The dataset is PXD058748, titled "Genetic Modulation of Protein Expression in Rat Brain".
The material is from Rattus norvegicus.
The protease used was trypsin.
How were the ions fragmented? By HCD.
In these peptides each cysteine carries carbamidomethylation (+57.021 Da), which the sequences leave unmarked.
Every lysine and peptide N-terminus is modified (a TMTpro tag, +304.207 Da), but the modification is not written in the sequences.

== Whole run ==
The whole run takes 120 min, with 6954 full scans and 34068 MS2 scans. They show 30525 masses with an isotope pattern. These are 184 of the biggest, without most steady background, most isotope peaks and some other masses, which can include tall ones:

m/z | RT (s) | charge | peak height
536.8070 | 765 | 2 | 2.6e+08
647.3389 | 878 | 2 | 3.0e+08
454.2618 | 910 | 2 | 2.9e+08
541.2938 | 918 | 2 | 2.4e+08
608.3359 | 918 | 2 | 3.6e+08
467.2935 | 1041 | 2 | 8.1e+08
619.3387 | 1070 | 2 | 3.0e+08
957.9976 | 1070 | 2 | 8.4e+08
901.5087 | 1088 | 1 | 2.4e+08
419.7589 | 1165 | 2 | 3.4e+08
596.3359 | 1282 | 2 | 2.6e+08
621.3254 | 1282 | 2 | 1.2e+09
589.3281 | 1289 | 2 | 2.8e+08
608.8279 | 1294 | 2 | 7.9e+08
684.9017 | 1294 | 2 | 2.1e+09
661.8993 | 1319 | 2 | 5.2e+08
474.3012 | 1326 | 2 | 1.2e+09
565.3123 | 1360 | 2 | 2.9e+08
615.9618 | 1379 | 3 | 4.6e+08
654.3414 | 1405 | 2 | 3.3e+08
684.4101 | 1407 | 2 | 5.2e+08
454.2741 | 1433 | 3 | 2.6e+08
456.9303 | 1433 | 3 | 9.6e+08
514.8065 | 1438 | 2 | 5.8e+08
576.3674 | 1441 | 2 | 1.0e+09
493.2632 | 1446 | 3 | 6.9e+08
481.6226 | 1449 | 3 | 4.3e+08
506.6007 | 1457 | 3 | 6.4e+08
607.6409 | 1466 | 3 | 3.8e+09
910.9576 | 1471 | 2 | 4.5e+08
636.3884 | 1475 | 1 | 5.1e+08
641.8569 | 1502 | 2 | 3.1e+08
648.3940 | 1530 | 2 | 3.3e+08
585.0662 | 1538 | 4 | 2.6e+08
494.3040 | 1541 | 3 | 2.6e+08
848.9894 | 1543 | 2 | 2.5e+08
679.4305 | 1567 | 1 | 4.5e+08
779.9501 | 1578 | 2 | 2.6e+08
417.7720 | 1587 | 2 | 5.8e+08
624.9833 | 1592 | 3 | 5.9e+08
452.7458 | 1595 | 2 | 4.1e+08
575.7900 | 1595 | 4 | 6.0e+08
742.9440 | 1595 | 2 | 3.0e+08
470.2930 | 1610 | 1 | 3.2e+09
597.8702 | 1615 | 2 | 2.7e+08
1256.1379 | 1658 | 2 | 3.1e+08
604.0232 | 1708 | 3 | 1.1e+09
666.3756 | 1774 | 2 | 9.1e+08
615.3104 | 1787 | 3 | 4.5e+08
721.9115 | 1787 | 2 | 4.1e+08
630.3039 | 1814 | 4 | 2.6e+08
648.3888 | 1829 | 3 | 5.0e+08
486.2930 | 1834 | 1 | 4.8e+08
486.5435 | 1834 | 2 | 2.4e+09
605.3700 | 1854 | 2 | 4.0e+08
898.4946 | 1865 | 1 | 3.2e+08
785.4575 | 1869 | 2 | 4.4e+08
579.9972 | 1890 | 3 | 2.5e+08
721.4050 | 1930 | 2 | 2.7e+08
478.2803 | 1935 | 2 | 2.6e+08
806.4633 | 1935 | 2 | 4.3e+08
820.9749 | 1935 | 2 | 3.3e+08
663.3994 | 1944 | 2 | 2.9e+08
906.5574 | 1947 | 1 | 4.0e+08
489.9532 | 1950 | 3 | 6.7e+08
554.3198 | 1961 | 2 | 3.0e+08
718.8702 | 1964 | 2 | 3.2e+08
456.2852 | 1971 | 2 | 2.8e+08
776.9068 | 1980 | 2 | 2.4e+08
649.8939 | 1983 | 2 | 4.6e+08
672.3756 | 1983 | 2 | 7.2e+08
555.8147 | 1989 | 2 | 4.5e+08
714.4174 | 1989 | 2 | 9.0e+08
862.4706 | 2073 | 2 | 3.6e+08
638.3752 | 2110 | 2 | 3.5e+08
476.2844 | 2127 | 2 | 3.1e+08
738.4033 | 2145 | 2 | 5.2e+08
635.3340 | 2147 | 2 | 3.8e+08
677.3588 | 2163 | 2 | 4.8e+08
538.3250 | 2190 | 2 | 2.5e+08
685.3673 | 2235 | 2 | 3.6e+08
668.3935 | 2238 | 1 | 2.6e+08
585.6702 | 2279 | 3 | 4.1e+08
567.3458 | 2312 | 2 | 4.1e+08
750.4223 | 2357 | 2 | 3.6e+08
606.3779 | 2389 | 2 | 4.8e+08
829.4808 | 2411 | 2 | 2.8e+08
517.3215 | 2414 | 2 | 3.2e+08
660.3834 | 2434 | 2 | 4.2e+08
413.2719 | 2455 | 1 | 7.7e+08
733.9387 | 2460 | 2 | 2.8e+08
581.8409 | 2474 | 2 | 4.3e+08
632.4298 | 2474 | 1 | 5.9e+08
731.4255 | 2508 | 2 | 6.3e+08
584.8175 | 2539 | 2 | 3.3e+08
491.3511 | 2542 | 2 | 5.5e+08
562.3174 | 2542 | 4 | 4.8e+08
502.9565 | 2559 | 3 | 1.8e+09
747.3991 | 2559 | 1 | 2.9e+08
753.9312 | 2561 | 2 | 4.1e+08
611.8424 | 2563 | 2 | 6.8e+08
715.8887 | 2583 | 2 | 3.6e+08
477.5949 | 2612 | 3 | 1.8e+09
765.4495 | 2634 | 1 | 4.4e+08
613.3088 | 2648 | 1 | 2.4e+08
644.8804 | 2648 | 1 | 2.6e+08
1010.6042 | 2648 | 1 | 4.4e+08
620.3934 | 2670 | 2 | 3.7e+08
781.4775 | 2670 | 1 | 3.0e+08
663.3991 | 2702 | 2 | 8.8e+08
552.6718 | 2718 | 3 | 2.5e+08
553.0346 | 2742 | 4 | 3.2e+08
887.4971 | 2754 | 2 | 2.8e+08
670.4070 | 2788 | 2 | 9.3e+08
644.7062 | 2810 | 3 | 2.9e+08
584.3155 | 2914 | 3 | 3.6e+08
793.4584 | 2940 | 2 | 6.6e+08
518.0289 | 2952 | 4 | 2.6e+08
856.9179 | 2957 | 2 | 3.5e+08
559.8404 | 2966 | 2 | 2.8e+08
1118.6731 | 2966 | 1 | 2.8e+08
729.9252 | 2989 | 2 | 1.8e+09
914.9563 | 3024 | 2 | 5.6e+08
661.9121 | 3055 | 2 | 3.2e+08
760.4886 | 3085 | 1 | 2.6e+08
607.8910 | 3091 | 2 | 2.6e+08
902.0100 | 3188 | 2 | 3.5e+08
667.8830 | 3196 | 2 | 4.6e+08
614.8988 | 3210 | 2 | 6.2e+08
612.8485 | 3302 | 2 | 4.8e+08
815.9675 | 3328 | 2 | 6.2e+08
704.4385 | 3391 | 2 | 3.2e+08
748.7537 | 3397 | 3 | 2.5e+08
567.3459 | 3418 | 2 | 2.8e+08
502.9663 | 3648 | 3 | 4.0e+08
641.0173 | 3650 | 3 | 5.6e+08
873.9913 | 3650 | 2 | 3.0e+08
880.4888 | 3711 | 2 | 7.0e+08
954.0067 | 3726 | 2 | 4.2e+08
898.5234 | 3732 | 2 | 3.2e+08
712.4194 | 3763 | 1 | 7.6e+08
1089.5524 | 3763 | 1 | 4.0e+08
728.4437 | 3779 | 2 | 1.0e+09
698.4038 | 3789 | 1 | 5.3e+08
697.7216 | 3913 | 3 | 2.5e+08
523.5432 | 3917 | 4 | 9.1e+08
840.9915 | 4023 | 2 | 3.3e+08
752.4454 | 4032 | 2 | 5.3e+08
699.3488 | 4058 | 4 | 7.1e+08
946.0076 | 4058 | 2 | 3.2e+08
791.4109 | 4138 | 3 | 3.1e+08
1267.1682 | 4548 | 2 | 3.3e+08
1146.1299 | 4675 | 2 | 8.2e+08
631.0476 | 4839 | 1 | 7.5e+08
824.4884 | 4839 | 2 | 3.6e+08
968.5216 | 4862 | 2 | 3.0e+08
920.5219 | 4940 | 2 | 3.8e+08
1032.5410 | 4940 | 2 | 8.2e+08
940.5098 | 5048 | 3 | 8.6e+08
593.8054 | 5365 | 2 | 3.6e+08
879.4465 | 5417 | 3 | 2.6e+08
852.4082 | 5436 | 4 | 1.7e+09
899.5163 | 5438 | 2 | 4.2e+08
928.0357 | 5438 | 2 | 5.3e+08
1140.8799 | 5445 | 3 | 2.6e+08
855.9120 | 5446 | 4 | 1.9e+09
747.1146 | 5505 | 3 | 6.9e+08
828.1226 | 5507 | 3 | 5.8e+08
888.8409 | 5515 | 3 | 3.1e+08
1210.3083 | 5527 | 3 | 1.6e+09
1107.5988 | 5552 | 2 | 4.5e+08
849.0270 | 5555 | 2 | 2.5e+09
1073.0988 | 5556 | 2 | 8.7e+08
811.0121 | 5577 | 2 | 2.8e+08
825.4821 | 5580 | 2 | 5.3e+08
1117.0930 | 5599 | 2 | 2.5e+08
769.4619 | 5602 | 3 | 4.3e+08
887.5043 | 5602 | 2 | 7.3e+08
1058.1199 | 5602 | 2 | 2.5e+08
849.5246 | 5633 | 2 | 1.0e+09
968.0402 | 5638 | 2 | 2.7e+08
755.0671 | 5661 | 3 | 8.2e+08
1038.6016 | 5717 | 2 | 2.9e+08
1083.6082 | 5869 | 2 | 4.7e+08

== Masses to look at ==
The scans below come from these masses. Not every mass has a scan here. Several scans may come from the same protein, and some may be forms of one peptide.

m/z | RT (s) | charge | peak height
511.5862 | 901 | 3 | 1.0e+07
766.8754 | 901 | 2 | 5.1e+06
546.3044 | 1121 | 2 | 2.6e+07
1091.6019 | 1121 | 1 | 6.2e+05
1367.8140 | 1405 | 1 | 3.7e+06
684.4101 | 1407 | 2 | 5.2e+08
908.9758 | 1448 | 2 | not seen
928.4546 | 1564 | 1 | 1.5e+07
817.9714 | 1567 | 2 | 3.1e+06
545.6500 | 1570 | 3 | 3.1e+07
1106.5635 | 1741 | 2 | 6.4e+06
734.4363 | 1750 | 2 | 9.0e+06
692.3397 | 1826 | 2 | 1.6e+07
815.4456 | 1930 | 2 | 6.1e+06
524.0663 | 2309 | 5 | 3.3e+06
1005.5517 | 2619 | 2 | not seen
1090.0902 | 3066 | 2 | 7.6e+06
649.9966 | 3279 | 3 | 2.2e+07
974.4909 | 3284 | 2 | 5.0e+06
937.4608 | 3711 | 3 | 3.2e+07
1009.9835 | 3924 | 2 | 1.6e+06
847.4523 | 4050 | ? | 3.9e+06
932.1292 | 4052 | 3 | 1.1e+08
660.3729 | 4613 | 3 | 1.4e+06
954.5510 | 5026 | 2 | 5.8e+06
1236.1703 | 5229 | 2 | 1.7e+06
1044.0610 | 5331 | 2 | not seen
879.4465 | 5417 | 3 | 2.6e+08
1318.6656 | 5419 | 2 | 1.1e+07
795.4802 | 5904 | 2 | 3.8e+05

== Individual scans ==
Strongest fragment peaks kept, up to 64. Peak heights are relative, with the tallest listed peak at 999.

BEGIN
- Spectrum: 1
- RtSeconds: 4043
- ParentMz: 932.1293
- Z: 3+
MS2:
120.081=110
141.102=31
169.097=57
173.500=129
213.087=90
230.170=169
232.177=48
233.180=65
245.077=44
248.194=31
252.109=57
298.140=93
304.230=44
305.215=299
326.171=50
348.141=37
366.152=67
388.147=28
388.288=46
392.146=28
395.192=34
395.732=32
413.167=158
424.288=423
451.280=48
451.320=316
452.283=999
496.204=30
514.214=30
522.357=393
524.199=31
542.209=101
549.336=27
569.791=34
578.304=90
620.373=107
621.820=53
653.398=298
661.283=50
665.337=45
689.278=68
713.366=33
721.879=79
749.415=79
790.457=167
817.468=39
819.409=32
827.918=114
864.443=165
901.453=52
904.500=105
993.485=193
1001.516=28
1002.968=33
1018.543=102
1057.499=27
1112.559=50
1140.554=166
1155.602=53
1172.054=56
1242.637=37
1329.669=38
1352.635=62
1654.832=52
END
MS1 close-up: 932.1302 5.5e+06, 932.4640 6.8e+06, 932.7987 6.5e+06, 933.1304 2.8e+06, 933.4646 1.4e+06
Marked peaks:
120.081 imm F
141.102 int(PA-28)
169.097 int(PA)
213.087 int(PD)
245.077 int(ED)
252.109 int(HN)
298.140 int(PAE)
305.215 whole tag
326.171 int(PDL)
366.152 int(HNN)
392.146 int(DEF)
395.732 y4^2
413.167 int(PAED)
424.288 a1
451.320 y1
452.283 b1
522.357 y2
542.209 int(PAEDE)
549.336 b2
569.791 y7-17^2
578.304 y7^2
620.373 b3
621.820 y8^2
653.398 y3
665.337 y9^2
689.278 int(PAEDEF)
713.366 y10-17^2
721.879 y10^2
749.415 b4
790.457 y4
819.409 y12-17^2
827.918 y12^2
864.443 b5
901.453 y13^2
904.500 y5
993.485 b6
1001.516 y6-17
1002.968 b15^2
1018.543 y6
1112.559 a7
1140.554 b7
1155.602 y7
1172.054 y18^2
1242.637 y8
1329.669 y9
1352.635 b9
1654.832 y12
Top candidate: FPAEDEFPDLSSHNNHMAK
Chance of being right: 99%
Source protein: Creatine kinase B-type (Ckb, P07335)

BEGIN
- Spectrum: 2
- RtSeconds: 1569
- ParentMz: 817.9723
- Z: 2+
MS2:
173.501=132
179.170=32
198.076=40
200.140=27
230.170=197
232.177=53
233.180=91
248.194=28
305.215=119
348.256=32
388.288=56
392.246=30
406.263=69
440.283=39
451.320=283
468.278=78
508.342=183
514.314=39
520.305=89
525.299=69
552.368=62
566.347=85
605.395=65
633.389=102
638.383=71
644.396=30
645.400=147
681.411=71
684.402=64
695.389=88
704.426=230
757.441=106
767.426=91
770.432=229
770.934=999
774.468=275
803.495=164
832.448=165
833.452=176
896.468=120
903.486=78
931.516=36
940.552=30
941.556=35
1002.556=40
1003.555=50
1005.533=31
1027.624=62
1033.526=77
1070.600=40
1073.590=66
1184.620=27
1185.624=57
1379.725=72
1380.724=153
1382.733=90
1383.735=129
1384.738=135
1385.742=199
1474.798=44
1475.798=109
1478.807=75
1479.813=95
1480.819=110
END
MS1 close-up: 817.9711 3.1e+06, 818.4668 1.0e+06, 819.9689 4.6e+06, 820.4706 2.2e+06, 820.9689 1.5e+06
Marked peaks:
305.215 whole tag
406.263 b1
451.320 y1
520.305 b2
566.347 y2
605.395 a3
633.389 b3
695.389 y3
704.426 b4
803.495 b5
832.448 y4
833.452 y4 M+1
931.516 y5
940.552 b6
941.556 b6 M+1
1002.556 y6
1003.555 y6 M+1
1184.620 b8
Top candidate: TNLAVHEDK
Chance of being right: 99%
Source protein: Kinesin heavy chain isoform 5C (Kif5c, P56536)

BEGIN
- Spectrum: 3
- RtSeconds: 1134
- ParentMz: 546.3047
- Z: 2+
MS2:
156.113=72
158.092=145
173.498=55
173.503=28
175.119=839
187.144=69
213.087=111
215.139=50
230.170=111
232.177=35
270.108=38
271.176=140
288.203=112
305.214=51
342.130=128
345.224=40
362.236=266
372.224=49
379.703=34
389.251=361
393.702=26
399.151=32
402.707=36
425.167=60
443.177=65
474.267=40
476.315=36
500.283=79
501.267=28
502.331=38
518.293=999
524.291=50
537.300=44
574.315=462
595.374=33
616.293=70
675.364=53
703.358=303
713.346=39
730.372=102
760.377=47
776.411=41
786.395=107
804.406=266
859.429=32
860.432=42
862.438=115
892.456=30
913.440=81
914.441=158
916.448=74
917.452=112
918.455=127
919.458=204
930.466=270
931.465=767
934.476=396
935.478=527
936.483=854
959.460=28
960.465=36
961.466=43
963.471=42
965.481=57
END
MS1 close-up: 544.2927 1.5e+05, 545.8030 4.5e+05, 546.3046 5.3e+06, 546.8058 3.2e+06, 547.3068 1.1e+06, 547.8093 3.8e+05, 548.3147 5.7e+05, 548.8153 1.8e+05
Marked peaks:
158.092 y1-17
175.119 y1
187.144 int(TL-28)
213.087 int(PD)
215.139 int(TL)
271.176 y2-17
288.203 y2
305.214 whole tag
342.130 int(PDE)
362.236 b1
372.224 y3-17
389.251 y3
443.177 int(PDET)
500.283 y4-18
501.267 y4-17
518.293 y4
537.300 prec-18^2
574.315 b3
616.293 y5-17
675.364 a4
703.358 b4
713.346 y6-17
730.372 y6
776.411 a5
786.395 b5-18
804.406 b5
Top candidate: GPDETLR
Chance of being right: 99%
Source protein: Bifunctional phosphoribosylaminoimidazole carboxylase/phosphoribosylaminoimidazole succinocarboxamide synthetase (Paics, P51583)

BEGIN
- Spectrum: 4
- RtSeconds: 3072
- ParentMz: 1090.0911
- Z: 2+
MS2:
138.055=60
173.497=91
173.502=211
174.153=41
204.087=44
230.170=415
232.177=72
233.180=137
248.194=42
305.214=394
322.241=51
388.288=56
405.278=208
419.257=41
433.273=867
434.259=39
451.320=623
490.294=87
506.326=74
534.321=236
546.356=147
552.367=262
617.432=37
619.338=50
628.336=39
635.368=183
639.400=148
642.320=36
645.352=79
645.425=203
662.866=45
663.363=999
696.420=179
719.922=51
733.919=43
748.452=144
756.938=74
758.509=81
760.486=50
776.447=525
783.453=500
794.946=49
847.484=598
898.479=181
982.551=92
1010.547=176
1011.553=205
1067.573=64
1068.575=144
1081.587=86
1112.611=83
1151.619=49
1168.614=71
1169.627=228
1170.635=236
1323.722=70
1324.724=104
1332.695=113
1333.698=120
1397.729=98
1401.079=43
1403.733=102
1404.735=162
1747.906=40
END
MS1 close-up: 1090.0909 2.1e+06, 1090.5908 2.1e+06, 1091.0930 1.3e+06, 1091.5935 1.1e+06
Marked peaks:
305.214 whole tag
405.278 a1
433.273 b1
451.320 y1
506.326 a2
534.321 b2
552.367 y2
635.368 a3
639.400 y3
645.352 b3-18
663.363 b3
696.420 y4
748.452 a4
776.447 b4
783.453 y5
847.484 b5
898.479 y6
982.551 a6
1010.547 b6
1011.553 b6 M+1
1067.573 b7
1112.611 y8
1151.619 y9-18
1168.614 b8
1169.627 y9
1170.635 y9 M+1
1332.695 y10
1333.698 y10 M+1
1403.733 y11
1404.735 y11 M+1
Top candidate: QTEIAYGTLDSGSTK
Chance of being right: 99%
Source protein: Glutamate receptor 2 (Gria2, P19491) (or a close relative)

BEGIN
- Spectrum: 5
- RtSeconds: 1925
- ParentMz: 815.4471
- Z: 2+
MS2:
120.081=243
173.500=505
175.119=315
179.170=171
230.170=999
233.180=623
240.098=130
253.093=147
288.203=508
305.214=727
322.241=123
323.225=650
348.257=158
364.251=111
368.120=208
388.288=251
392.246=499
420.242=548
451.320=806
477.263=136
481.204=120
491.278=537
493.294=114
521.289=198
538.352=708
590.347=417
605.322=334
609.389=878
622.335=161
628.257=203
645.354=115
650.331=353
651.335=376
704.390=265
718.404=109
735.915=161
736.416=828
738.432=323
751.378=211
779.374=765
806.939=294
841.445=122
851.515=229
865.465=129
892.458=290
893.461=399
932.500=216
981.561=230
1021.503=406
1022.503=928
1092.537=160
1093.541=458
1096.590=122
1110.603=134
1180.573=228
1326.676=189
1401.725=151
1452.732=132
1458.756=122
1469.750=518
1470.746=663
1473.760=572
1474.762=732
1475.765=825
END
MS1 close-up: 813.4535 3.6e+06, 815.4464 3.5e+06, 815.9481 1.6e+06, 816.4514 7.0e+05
Marked peaks:
305.214 whole tag
364.251 a1
392.246 b1
451.320 y1
493.294 a2
521.289 b2
538.352 y2
609.389 y3
622.335 a3
650.331 b3
738.432 y4
751.378 a4
779.374 b4
851.515 y5
892.458 b5
1021.503 b6
1092.537 b7
Top candidate: SEEELEASK
Chance of being right: 99%
Source protein: F-actin monooxygenase (Mical3, A0A8I6A4K7)

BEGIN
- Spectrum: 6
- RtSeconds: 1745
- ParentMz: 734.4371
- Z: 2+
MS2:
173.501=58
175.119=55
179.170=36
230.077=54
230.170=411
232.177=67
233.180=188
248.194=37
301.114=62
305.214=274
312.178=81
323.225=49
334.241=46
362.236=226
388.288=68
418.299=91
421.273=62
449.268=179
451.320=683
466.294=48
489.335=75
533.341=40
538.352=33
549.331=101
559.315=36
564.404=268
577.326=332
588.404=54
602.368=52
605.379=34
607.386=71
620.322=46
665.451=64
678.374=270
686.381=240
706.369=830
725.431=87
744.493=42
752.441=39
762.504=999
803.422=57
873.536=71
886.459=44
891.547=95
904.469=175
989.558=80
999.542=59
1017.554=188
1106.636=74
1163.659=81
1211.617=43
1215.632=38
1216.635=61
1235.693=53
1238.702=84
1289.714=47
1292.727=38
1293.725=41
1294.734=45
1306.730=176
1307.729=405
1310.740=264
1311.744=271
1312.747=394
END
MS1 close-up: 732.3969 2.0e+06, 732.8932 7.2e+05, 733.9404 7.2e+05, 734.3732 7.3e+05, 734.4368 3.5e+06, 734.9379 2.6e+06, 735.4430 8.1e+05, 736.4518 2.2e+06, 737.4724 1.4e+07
Marked peaks:
305.214 whole tag
334.241 a1
362.236 b1
421.273 a2
449.268 b2
451.320 y1
549.331 a3
559.315 b3-18
564.404 y2
577.326 b3
665.451 y3
678.374 a4
706.369 b4
725.431 prec-18^2
744.493 y4-18
762.504 y4
803.422 b5
873.536 y5-18
886.459 b6-18
891.547 y5
904.469 b6
989.558 a7
999.542 b7-18
1017.554 b7
1106.636 y7
Top candidate: GSQEPTLK
Chance of being right: 99%
Source protein: F-actin monooxygenase (Mical3, A0A8I6A4K7)

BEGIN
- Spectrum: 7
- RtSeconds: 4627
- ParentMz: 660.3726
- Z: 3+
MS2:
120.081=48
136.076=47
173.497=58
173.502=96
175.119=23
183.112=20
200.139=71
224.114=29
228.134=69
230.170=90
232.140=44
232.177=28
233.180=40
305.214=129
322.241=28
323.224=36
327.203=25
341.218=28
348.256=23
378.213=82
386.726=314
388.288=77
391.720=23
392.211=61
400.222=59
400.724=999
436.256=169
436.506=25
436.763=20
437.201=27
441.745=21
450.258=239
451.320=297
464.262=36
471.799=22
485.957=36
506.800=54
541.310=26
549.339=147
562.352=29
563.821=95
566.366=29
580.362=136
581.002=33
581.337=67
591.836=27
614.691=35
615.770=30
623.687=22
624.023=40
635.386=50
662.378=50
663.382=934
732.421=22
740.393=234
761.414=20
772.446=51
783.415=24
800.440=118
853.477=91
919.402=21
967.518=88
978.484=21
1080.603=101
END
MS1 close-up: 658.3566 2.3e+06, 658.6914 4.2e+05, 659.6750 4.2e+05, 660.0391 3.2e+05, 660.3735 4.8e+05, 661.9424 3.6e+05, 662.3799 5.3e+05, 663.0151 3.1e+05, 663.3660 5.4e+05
Marked peaks:
200.139 int(LN-28)
228.134 int(LN)
305.214 whole tag
327.203 int(VLN)
341.218 int(LNI)
391.720 b4-18^2
392.211 b4-17^2
400.724 b4^2
436.256 b1
441.745 b5-17^2
450.258 b5^2
451.320 y1
464.262 int(LNHV)
506.800 b6^2
549.339 b2
562.352 y2-18
563.821 b7^2
580.362 y2
581.337 y7-18^2
635.386 a3
663.382 b3
740.393 y3
772.446 a4
783.415 b4-17
800.440 b4
853.477 y4
967.518 y5
1080.603 y6
Top candidate: MLNHVLNICEK
Chance of being right: 99%
Source protein: N-alpha-acetyltransferase 50 (Naa50, A0A8I5ZQ10)

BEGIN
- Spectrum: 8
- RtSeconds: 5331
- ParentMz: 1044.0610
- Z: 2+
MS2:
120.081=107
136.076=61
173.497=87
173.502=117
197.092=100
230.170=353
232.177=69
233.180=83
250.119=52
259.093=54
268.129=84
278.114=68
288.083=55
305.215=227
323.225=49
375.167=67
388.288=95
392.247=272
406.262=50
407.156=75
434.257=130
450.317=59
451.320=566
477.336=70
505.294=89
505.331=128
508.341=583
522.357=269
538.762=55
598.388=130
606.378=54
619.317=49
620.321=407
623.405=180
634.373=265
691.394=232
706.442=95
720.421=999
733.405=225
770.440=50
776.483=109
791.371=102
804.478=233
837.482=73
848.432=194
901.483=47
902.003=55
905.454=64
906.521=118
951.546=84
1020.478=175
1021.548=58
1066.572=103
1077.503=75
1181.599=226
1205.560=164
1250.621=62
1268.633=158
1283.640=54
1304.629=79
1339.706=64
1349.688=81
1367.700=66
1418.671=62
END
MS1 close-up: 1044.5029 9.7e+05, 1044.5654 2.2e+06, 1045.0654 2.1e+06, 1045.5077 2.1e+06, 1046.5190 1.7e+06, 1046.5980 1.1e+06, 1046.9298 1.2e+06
Marked peaks:
120.081 imm F
305.215 whole tag
392.247 b1
451.320 y1
477.336 a2
505.331 b2
508.341 y2
606.378 a3
634.373 b3
691.394 b4
720.421 y4
776.483 a5
804.478 b5
906.521 y6
951.546 b6
1021.548 y7
1066.572 b7
1181.599 b8
1250.621 b9-18
1268.633 b9
1283.640 y9
1339.706 a10
1349.688 b10-18
1367.700 b10
Top candidate: SLEGIFDDSVPDGK
Chance of being right: 99%
Source protein: TIAM Rac1 associated GEF 1 (Tiam1, A0ABK0LCY7)

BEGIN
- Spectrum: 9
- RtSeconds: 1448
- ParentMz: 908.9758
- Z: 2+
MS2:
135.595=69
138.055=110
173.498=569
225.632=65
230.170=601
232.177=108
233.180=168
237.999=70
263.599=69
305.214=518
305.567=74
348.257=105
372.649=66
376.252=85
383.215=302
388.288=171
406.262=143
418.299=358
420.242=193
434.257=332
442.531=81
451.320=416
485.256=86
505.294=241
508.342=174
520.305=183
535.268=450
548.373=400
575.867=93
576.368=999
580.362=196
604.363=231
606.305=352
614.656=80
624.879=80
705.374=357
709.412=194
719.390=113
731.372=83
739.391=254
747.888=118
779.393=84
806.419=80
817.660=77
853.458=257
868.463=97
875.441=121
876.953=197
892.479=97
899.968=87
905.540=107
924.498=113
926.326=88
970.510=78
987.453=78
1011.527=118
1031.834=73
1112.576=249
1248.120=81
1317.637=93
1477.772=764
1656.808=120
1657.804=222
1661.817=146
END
Marked peaks:
305.214 whole tag
420.242 b1
451.320 y1
535.268 b2
580.362 y2
606.305 b3
705.374 b4
709.412 y3
806.419 b5
853.458 y5
875.441 b6-18
899.968 prec-18^2
924.498 y6
1011.527 y7
1112.576 y8
Top candidate: DDAVTSAGSEEK
Chance of being right: 99%
Source protein: Biorientation of chromosomes in cell division 1-like 1 (Bod1l1, M0RC54)

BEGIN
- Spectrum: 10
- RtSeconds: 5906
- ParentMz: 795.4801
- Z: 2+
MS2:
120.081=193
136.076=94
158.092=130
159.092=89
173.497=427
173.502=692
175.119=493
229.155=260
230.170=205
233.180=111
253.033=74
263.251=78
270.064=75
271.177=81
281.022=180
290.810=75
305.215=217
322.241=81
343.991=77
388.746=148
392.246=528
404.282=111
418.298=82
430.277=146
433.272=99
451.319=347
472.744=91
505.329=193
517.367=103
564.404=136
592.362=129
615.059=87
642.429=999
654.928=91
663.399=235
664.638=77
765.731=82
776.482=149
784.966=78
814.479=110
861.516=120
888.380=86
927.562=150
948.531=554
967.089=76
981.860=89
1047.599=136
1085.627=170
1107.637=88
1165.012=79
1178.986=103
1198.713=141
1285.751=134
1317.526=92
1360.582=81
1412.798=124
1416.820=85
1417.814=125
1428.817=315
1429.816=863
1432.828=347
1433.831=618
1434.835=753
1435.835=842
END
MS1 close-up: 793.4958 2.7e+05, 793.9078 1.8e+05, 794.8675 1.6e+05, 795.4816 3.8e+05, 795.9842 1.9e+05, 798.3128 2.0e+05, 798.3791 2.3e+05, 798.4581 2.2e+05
Marked peaks:
158.092 y1-17
175.119 y1
271.177 y2-17
305.215 whole tag
392.246 b1
430.277 y4
505.329 b2
592.362 b3
642.429 y6
663.399 b4
776.482 b5
814.479 y8
927.562 y9
948.531 b7
1047.599 b8
1085.627 y11
1198.713 y12
Top candidate: SLSALGDVIAALR
Chance of being right: 99%
Source protein: Kinesin-like protein (Kifc3, A0A8I5ZSI9)

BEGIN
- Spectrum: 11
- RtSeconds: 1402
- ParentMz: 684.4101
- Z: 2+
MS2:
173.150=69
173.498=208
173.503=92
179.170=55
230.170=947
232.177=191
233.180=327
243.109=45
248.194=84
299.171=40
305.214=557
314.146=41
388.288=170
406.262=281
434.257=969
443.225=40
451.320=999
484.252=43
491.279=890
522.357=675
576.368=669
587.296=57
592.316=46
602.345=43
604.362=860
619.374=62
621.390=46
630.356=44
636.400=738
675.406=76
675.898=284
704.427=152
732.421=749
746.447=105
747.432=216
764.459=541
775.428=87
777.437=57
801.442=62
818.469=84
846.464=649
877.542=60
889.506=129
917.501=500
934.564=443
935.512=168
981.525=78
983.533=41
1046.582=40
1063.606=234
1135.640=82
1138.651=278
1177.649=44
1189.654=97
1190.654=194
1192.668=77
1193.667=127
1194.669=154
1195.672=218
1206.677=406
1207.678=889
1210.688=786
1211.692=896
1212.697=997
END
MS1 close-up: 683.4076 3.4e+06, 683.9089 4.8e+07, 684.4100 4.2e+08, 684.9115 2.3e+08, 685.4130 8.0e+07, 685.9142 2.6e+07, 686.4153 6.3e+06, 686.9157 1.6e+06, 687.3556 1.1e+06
Marked peaks:
243.109 int(QN)
299.171 int(GIQ)
305.214 whole tag
314.146 int(QNA)
406.262 a1
434.257 b1
451.320 y1
491.279 b2
522.357 y2
576.368 a3
604.362 b3
619.374 y3-17
636.400 y3
675.406 prec-18^2
675.898 prec-17^2
704.427 a4
732.421 b4
746.447 y4-18
747.432 y4-17
764.459 y4
818.469 a5
846.464 b5
877.542 y5
889.506 a6
917.501 b6
934.564 y6
Top candidate: EGIQNAK
Chance of being right: 99%
Source protein: Hexokinase-1 (Hk1, P05708)

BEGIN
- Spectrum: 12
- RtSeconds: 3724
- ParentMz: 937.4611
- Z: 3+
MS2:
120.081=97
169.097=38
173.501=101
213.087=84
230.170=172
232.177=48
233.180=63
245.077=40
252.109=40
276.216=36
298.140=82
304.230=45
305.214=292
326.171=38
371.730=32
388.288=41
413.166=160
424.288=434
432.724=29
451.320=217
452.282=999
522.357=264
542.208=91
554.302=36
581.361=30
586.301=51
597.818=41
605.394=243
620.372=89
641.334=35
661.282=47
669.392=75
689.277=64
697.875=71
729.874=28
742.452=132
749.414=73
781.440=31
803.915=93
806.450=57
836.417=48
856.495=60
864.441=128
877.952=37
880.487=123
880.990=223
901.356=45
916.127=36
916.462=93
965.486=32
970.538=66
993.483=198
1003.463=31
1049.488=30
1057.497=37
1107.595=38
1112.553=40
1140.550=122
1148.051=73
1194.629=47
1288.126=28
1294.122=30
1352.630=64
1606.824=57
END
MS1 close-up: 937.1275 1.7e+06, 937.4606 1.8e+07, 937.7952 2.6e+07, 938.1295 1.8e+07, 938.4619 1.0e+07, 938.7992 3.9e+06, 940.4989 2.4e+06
Compared with scan 1, the neutral mass is about 16.00 Da heavier. Shared peaks include that scan's b3, b4, b5, b6, b7, b9, y1 and y2. Moved by the same mass, divided by the ion's charge: scan 1's y3 to 669.392, y4 to 806.450, y7^2 to 586.301, y10^2 to 729.874.
Marked peaks:
120.081 imm F
169.097 int(PA)
213.087 int(PD)
245.077 int(ED)
252.109 int(HN)
298.140 int(PAE)
305.214 whole tag
326.171 int(PDL)
413.166 int(PAED)
424.288 a1
451.320 y1
452.282 b1
522.357 y2
542.208 int(PAEDE)
554.302 y7-64^2
586.301 y7^2
605.394 y3-64
620.372 b3
669.392 y3
689.277 int(PAEDEF)
697.875 y10-64^2
729.874 y10^2
742.452 y4-64
749.414 b4
806.450 y4
856.495 y5-64
864.441 b5
916.127 prec-64^3
916.462 prec-64^3 M+1
965.486 a6
970.538 y6-64
993.483 b6
1107.595 y7-64
1112.553 a7
1140.550 b7
1194.629 y8-64
1352.630 b9
1606.824 y12-64
Top candidate: FPAEDEFPDLSSHNNHM(ox)AK
Chance of being right: 99%
Source protein: Creatine kinase B-type (Ckb, P07335)

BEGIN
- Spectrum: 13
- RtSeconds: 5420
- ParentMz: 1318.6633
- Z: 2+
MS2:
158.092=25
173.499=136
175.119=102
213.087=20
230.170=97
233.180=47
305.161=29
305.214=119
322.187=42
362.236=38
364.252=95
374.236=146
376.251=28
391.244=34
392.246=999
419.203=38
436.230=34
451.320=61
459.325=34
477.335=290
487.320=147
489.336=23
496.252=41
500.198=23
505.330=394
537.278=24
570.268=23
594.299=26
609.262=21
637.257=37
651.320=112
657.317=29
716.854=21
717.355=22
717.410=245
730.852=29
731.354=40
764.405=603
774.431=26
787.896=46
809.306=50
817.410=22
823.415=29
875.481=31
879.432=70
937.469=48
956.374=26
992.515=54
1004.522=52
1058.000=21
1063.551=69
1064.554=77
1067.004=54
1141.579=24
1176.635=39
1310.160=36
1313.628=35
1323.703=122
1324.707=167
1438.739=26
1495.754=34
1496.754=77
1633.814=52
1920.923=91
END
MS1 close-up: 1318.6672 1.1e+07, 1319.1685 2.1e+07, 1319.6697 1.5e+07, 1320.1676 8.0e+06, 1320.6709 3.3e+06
Marked peaks:
158.092 y1-17
175.119 y1
213.087 int(PD)
305.161 y2-17
305.214 whole tag
322.187 y2
364.252 a1
392.246 b1
419.203 y3-17
436.230 y3
477.335 a2
487.320 b2-18
500.198 int(PDGTE)
505.330 b2
537.278 y4
594.299 y5
637.257 int(PDGTEH)
651.320 y6
717.410 b4
730.852 b11^2
731.354 b11^2 M+1
764.405 y7
774.431 b5
875.481 b6
879.432 y8
992.515 y9
1004.522 b7
1058.000 y20-17^2
1063.551 y10
1064.554 y10 M+1
1141.579 b8
1176.635 y11
1310.160 prec-17^2
1313.628 b10
1323.703 y12
1324.707 y12 M+1
1438.739 y13
1495.754 y14
Top candidate: SIPDGTEHGDFLALDLGGTNFR
Chance of being right: 99%
Source protein: Hexokinase-1 (Hk1, P05708)

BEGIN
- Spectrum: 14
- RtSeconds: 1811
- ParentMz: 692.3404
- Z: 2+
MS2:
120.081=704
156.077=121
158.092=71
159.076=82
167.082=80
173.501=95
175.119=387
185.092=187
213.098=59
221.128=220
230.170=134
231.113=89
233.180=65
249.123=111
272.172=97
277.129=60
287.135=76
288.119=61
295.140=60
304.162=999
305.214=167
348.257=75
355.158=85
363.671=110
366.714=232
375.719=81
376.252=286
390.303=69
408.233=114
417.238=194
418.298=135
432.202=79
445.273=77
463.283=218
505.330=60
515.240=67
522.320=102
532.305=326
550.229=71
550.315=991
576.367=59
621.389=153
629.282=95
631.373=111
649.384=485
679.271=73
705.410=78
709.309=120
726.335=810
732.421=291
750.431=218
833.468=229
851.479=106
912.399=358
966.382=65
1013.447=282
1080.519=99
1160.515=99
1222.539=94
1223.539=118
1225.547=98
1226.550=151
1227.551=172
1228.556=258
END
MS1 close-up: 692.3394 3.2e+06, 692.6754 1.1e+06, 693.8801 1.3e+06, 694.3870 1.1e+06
Marked peaks:
158.092 y1-17
175.119 y1
287.135 y2-17
304.162 y2
305.214 whole tag
390.303 a1
418.298 b1
505.330 b2
550.229 y4
576.367 b3
679.271 y5
705.410 b4
966.382 y8
1080.519 b7
Top candidate: LSAEEMDER
Chance of being right: 99%
Source protein: IQ motif containing GTPase activating protein 2 (Iqgap2, A0A8I6AM38)

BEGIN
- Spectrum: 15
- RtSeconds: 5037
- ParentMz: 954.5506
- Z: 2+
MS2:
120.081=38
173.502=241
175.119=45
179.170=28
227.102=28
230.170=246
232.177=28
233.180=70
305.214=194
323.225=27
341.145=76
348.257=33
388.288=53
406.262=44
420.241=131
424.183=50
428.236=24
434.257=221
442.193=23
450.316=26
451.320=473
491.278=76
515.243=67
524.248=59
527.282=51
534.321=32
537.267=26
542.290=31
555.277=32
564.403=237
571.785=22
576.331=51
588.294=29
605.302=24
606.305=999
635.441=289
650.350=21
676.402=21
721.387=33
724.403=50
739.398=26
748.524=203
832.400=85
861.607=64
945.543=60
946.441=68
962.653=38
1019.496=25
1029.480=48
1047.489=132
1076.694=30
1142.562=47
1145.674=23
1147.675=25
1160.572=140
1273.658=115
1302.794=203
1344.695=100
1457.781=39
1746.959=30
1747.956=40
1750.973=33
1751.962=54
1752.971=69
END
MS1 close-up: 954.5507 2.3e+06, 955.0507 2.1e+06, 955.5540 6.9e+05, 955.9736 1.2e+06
Marked peaks:
227.102 int(PE)
305.214 whole tag
341.145 int(PEN)
406.262 a1
434.257 b1
442.193 int(PENT)
451.320 y1
491.278 b2
555.277 int(PENTL)
564.403 y2
588.294 b3-18
606.305 b3
635.441 y3
748.524 y4
832.400 b5
861.607 y5
945.543 prec-18^2
946.441 b6
962.653 y6
1019.496 a7
1029.480 b7-18
1047.489 b7
1076.694 y7
1142.562 b8-18
1160.572 b8
1273.658 b9
1302.794 y9
1344.695 b10
1457.781 b11
Top candidate: EGDPENTLLALK
Chance of being right: 99%
Source protein: IQ motif containing GTPase activating protein 2 (Iqgap2, A0A8I6AM38)

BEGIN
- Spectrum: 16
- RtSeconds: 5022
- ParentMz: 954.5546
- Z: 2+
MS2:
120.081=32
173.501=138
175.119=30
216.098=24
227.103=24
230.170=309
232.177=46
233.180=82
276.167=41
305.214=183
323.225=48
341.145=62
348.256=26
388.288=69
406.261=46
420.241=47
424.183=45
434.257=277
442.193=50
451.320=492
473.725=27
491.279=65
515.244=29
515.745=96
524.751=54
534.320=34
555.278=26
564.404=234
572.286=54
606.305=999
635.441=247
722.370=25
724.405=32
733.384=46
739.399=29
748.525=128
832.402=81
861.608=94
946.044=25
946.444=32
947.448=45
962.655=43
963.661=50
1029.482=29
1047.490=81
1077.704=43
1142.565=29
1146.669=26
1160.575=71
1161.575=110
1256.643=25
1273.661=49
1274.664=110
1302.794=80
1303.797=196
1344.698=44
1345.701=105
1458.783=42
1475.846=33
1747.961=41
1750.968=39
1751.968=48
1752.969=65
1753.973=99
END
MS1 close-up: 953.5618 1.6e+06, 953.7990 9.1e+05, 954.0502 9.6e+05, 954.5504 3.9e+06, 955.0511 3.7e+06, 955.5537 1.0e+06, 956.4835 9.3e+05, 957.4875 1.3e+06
Same precursor as scan 15 and at about the same time. Recurring here: scan 15's b10, y1, y2, y3, y4, y5, y6 and y9.
Marked peaks:
216.098 int(NT)
227.103 int(PE)
305.214 whole tag
341.145 int(PEN)
406.261 a1
434.257 b1
442.193 int(PENT)
451.320 y1
491.279 b2
555.278 int(PENTL)
564.404 y2
606.305 b3
635.441 y3
748.525 y4
832.402 b5
861.608 y5
946.044 prec-17^2
946.444 b6
962.655 y6
963.661 y6 M+1
1029.482 b7-18
1047.490 b7
1142.565 b8-18
1160.575 b8
1256.643 b9-17
1273.661 b9
1302.794 y9
1344.698 b10
Top candidate: EGDPENTLLALK
Chance of being right: 90%
Source protein: IQ motif containing GTPase activating protein 2 (Iqgap2, A0A8I6AM38)

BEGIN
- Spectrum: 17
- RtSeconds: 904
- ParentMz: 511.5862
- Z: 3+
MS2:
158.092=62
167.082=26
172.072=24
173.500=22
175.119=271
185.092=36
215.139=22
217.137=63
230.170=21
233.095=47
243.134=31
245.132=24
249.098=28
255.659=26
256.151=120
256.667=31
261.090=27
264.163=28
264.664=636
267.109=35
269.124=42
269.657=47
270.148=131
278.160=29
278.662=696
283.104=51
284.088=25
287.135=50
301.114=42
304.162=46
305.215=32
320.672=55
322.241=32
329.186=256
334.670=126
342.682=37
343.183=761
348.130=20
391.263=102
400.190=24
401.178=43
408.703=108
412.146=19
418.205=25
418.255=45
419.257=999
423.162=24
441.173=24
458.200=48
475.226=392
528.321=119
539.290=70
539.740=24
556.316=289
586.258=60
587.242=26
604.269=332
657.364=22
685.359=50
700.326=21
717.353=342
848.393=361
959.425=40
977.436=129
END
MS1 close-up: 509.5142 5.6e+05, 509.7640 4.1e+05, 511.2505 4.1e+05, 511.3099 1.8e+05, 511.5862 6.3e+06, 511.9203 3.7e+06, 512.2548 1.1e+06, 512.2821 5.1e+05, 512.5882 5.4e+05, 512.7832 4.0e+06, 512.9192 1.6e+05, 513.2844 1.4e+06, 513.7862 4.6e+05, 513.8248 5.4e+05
Marked peaks:
158.092 y1-17
172.072 int(GN)
175.119 y1
215.139 int(LE-28)
217.137 int(ML-28)
233.095 int(EM-28)
243.134 int(LE)
245.132 int(ML)
249.098 int(HE-18)
261.090 int(EM)
267.109 int(HE)
269.657 b2-18^2
270.148 b2-17^2
278.662 b2^2
283.104 int(EGN-18)
287.135 y2-17
301.114 int(EGN)
304.162 y2
305.215 whole tag
334.670 b3-17^2
343.183 b3^2
391.263 a1
400.190 y3-18
401.178 y3-17
408.703 b4^2
418.205 y3
419.257 b1
458.200 y4-17
475.226 y4
528.321 a2
539.290 b2-17
556.316 b2
586.258 y5-18
587.242 y5-17
604.269 y5
657.364 a3
685.359 b3
700.326 y6-17
717.353 y6
848.393 y7
959.425 y8-18
977.436 y8
Top candidate: NHEMLEGNER
Chance of being right: 99%
Source protein: Glutamate receptor 2 (Gria2, P19491)

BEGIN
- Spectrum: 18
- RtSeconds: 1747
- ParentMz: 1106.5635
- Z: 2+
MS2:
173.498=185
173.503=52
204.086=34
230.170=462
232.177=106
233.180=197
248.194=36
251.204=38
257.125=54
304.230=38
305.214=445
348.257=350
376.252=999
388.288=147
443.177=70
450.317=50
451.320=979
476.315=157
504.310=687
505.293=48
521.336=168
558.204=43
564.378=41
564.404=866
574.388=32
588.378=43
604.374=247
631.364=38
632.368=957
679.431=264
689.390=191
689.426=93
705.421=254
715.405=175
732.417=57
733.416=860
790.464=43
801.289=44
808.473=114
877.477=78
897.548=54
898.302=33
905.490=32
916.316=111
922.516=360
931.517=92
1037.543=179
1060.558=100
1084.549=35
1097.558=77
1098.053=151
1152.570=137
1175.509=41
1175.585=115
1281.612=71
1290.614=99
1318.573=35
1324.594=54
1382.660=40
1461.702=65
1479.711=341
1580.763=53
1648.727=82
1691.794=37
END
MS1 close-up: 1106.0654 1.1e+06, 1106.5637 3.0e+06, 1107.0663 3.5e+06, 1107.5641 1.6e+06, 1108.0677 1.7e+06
Marked peaks:
257.125 int(QQ)
305.214 whole tag
348.257 a1
376.252 b1
443.177 int(PTED)
451.320 y1
476.315 a2
504.310 b2
558.204 int(PTEDD)
564.404 y2
604.374 a3
632.368 b3
679.431 y3
705.421 a4
715.405 b4-18
733.416 b4
790.464 y4-18
808.473 y4
905.490 y5-17
922.516 y5
931.517 b6
1037.543 y6
1060.558 b7
1097.558 prec-18^2
1098.053 prec-17^2
1152.570 y7
1175.585 b8
1281.612 y8
1290.614 b9
1382.660 y9
1461.702 y10-18
1479.711 y10
1580.763 y11
1648.727 b12
1691.794 y12-17
Top candidate: AQQTPTEDDNEDLK
Chance of being right: 99%
Source protein: MTCL family member 3 (Mtcl3, A0ABK0L8H3)

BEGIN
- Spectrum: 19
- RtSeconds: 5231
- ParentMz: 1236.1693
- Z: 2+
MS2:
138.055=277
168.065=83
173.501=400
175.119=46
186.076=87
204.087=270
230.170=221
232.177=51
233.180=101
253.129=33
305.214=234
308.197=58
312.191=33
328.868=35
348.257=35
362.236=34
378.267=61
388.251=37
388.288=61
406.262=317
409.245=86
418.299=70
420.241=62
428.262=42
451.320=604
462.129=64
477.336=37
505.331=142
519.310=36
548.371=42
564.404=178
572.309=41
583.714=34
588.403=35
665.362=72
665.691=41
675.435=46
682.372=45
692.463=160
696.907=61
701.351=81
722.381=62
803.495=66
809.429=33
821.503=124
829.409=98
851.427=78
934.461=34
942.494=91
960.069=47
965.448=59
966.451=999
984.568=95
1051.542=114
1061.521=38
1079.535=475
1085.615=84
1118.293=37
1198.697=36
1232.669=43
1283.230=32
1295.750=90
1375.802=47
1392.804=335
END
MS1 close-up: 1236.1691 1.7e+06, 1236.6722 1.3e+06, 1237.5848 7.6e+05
Marked peaks:
305.214 whole tag
308.197 int(LPP)
312.191 int(PLT)
378.267 a1
406.262 b1
409.245 int(PPLT)
451.320 y1
462.129 int(CGED)
477.336 a2
505.331 b2
564.404 y2
572.309 int(PPLTY)
665.362 b3
675.435 y3-17
692.463 y3
696.907 y9^2
701.351 int(PPLTYE)
722.381 b4
803.495 y4-18
821.503 y4
851.427 b5
966.451 b6
984.568 y5
1051.542 a7
1061.521 b7-18
1079.535 b7
1085.615 y6
1198.697 y7
1295.750 y8
1392.804 y9
Top candidate: TVCGEDLPPLTYEQLK
Chance of being right: 99%
Source protein: Lanosterol 14-alpha demethylase (Cyp51a1, Q64654)

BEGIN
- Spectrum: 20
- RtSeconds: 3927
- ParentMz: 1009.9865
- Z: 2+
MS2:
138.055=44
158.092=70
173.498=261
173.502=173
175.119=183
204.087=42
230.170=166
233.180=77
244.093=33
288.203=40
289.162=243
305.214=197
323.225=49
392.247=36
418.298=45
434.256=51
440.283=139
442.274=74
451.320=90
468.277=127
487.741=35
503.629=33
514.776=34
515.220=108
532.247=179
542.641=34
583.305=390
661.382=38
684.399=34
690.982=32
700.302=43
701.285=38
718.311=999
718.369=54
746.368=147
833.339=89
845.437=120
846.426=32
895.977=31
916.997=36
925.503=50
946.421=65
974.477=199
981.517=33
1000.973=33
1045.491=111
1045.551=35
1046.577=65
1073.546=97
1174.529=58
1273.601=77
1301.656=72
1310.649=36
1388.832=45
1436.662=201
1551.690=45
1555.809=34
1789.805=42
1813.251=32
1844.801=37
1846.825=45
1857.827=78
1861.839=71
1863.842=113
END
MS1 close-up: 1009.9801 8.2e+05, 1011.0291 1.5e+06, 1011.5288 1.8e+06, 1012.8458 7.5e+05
Marked peaks:
158.092 y1-17
175.119 y1
244.093 int(EN)
289.162 y3
305.214 whole tag
440.283 a1
468.277 b1
515.220 y5-17
532.247 y5
583.305 b2
700.302 y7-18
701.285 y7-17
718.311 y7
718.369 a3
746.368 b3
833.339 y8
845.437 b4
946.421 y9
974.477 b5
1000.973 prec-18^2
1045.491 y10
1045.551 a6
1073.546 b6
1174.529 y11
1273.601 y12
1301.656 b8
1436.662 y13
1551.690 y14
Top candidate: YDYVEVIDGENEGGR
Chance of being right: 99%
Source protein: Neuropilin-1 (Nrp1, Q9QWJ9)

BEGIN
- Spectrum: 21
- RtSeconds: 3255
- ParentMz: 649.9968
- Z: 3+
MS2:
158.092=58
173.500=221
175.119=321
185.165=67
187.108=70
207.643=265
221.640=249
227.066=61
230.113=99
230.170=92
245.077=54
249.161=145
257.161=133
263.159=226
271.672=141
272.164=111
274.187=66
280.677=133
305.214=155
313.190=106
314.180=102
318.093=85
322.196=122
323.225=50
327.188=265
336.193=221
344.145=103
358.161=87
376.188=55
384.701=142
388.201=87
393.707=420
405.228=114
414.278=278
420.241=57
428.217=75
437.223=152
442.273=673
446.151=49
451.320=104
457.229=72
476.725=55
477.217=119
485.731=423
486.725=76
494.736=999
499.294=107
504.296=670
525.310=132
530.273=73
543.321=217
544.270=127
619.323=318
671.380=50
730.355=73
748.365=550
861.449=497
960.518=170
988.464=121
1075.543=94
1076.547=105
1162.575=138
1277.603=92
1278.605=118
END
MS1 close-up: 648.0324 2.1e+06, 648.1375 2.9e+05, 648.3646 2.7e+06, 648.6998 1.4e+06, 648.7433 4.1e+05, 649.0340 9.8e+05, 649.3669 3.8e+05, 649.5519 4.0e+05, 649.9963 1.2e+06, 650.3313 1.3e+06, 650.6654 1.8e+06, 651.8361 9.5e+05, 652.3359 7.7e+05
Marked peaks:
158.092 y1-17
175.119 y1
221.640 b1^2
227.066 int(ED-18)
230.113 int(TQ)
245.077 int(ED)
257.161 y2-17
263.159 b2-18^2
272.164 b2^2
274.187 y2
305.214 whole tag
318.093 int(DSD)
327.188 b3-18^2
336.193 b3^2
344.145 int(EDV)
358.161 int(IED)
384.701 b4-18^2
388.201 y3-17
393.707 b4^2
405.228 y3
414.278 a1
428.217 b5-18^2
437.223 b5^2
442.273 b1
446.151 int(QDSD)
457.229 int(DVIE)
485.731 b6-18^2
494.736 b6^2
504.296 y4
525.310 b2-18
543.321 b2
544.270 b7^2
619.323 y5
671.380 b3
730.355 y6-18
748.365 y6
861.449 y7
960.518 y8
988.464 b6
1075.543 y9
1076.547 y9 M+1
1162.575 y10
1277.603 y11
1278.605 y11 M+1
Top candidate: HTQDSDVIEDVMVR
Chance of being right: 99%
Source protein: Endonuclease domain containing 1 (Endod1, D3ZIP8)

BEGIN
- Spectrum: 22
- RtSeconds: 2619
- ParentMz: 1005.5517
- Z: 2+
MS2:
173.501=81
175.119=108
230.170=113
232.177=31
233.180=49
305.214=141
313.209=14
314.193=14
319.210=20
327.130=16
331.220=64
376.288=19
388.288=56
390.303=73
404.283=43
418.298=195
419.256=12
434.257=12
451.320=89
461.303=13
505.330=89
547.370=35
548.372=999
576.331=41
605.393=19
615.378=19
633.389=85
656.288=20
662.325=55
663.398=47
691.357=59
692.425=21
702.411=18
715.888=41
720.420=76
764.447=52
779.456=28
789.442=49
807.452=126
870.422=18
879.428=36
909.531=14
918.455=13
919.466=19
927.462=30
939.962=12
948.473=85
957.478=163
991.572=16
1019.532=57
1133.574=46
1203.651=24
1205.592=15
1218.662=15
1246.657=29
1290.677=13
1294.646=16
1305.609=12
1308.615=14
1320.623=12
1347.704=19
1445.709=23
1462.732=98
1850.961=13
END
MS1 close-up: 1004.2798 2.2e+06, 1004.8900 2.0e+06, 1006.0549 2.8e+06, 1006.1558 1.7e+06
Marked peaks:
305.214 whole tag
327.130 int(PDN)
390.303 a1
418.298 b1
451.320 y1
505.330 b2
548.372 y2
605.393 a3
615.378 b3-18
633.389 b3
656.288 int(PDNITD)
663.398 y3
692.425 a4
702.411 b4-18
720.420 b4
764.447 y4
779.456 a5
789.442 b5-18
807.452 b5
991.572 y6
1019.532 b7
1133.574 b8
1203.651 y8
1218.662 a9
1246.657 b9
1290.677 y9
1347.704 b10
1445.709 b11-17
1462.732 b11
Top candidate: LSQSSPDNITDPK
Chance of being right: 99%
Source protein: Calmodulin-regulated spectrin-associated protein 2 (Camsap2, D4AEC2)

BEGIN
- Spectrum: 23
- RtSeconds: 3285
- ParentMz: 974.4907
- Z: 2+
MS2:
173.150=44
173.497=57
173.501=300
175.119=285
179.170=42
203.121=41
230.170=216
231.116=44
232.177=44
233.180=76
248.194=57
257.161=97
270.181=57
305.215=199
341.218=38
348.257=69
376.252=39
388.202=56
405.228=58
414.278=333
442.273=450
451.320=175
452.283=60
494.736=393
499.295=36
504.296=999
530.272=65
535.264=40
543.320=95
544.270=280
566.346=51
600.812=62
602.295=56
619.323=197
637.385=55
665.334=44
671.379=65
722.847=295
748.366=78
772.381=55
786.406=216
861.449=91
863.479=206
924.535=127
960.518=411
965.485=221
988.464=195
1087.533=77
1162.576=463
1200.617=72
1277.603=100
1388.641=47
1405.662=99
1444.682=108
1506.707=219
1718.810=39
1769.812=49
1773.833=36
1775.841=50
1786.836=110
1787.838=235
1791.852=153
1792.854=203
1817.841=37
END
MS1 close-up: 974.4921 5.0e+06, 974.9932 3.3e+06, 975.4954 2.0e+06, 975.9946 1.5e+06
Same neutral mass as scan 21, in a different charge state and at about the same time. The peaks in common include that scan's y3, y4, y5, y6, y7, y8, y10 and y11.
Marked peaks:
175.119 y1
203.121 int(VM-28)
231.116 int(VM)
257.161 y2-17
305.215 whole tag
388.202 y3-17
405.228 y3
414.278 a1
442.273 b1
504.296 y4
535.264 b7-18^2
543.320 b2
544.270 b7^2
600.812 b8^2
602.295 y5-17
619.323 y5
665.334 b9^2
671.379 b3
722.847 b10^2
748.366 y6
772.381 b11^2
786.406 b4
861.449 y7
960.518 y8
965.485 prec-18^2
988.464 b6
1087.533 b7
1162.576 y10
1200.617 b8
1277.603 y11
1388.641 y12-17
1405.662 y12
1444.682 b10
1506.707 y13
Top candidate: HTQDSDVIEDVMVR
Chance of being right: 99%
Source protein: Endonuclease domain containing 1 (Endod1, D3ZIP8)

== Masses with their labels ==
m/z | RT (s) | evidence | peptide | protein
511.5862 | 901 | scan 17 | NHEMLEGNER | Gria2
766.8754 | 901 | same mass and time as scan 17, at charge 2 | NHEMLEGNER | Gria2
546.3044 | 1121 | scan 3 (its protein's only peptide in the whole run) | GPDETLR | Paics (rests on one peptide)
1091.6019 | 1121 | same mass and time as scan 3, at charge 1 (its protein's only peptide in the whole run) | GPDETLR | Paics (rests on one peptide)
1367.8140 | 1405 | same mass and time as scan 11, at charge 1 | EGIQNAK | Hk1
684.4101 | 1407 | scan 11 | EGIQNAK | Hk1
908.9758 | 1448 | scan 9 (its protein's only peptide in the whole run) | DDAVTSAGSEEK | Bod1l1 (rests on one peptide)
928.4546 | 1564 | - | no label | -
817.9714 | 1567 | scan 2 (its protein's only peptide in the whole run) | TNLAVHEDK | Kif5c (rests on one peptide)
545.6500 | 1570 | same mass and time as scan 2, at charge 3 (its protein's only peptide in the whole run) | TNLAVHEDK | Kif5c (rests on one peptide)
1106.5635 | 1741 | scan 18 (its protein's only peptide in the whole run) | AQQTPTEDDNEDLK | Mtcl3 (rests on one peptide)
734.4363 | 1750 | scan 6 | GSQEPTLK | Mical3
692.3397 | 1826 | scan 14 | LSAEEMDER | Iqgap2
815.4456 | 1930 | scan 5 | SEEELEASK | Mical3
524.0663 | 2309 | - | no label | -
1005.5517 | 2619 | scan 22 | LSQSSPDNITDPK | Camsap2
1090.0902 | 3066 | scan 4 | QTEIAYGTLDSGSTK | Gria2 (or a close relative)
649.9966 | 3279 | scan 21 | HTQDSDVIEDVMVR | Endod1
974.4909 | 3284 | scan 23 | HTQDSDVIEDVMVR | Endod1
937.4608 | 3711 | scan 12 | FPAEDEFPDLSSHNNHM(ox)AK | Ckb
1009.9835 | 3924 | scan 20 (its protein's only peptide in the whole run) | YDYVEVIDGENEGGR | Nrp1 (rests on one peptide)
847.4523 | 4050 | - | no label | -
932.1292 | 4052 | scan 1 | FPAEDEFPDLSSHNNHMAK | Ckb
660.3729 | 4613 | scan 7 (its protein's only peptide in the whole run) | MLNHVLNICEK | Naa50 (rests on one peptide)
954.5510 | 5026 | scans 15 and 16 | EGDPENTLLALK | Iqgap2
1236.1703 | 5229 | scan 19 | TVCGEDLPPLTYEQLK | Cyp51a1
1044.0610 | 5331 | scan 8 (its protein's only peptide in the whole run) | SLEGIFDDSVPDGK | Tiam1 (rests on one peptide)
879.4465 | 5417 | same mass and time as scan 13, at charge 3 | SIPDGTEHGDFLALDLGGTNFR | Hk1
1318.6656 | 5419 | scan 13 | SIPDGTEHGDFLALDLGGTNFR | Hk1
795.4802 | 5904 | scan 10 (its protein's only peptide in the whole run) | SLSALGDVIAALR | Kifc3 (rests on one peptide)

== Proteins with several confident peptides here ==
- Scans 4 and 17: 2 peptides of Glutamate receptor 2 (Gria2, P19491). These scans cover residues 432-441 and 663-677 of its 883 residues. 1 of the peptides could also come from a close relative.
- Scans 5 and 6: 2 peptides of F-actin monooxygenase (Mical3, A0A8I6A4K7). These scans cover residues 1128-1136 and 1854-1861 of its 2200 residues.
- Scans 11 and 13: 2 peptides of Hexokinase-1 (Hk1, P05708). These scans cover residues 347-353 and 518-539 of its 918 residues.
- Scans 14, 15 and 16: 2 peptides of IQ motif containing GTPase activating protein 2 (Iqgap2, A0A8I6AM38). These scans cover residues 23-31 and 316-327 of its 1575 residues.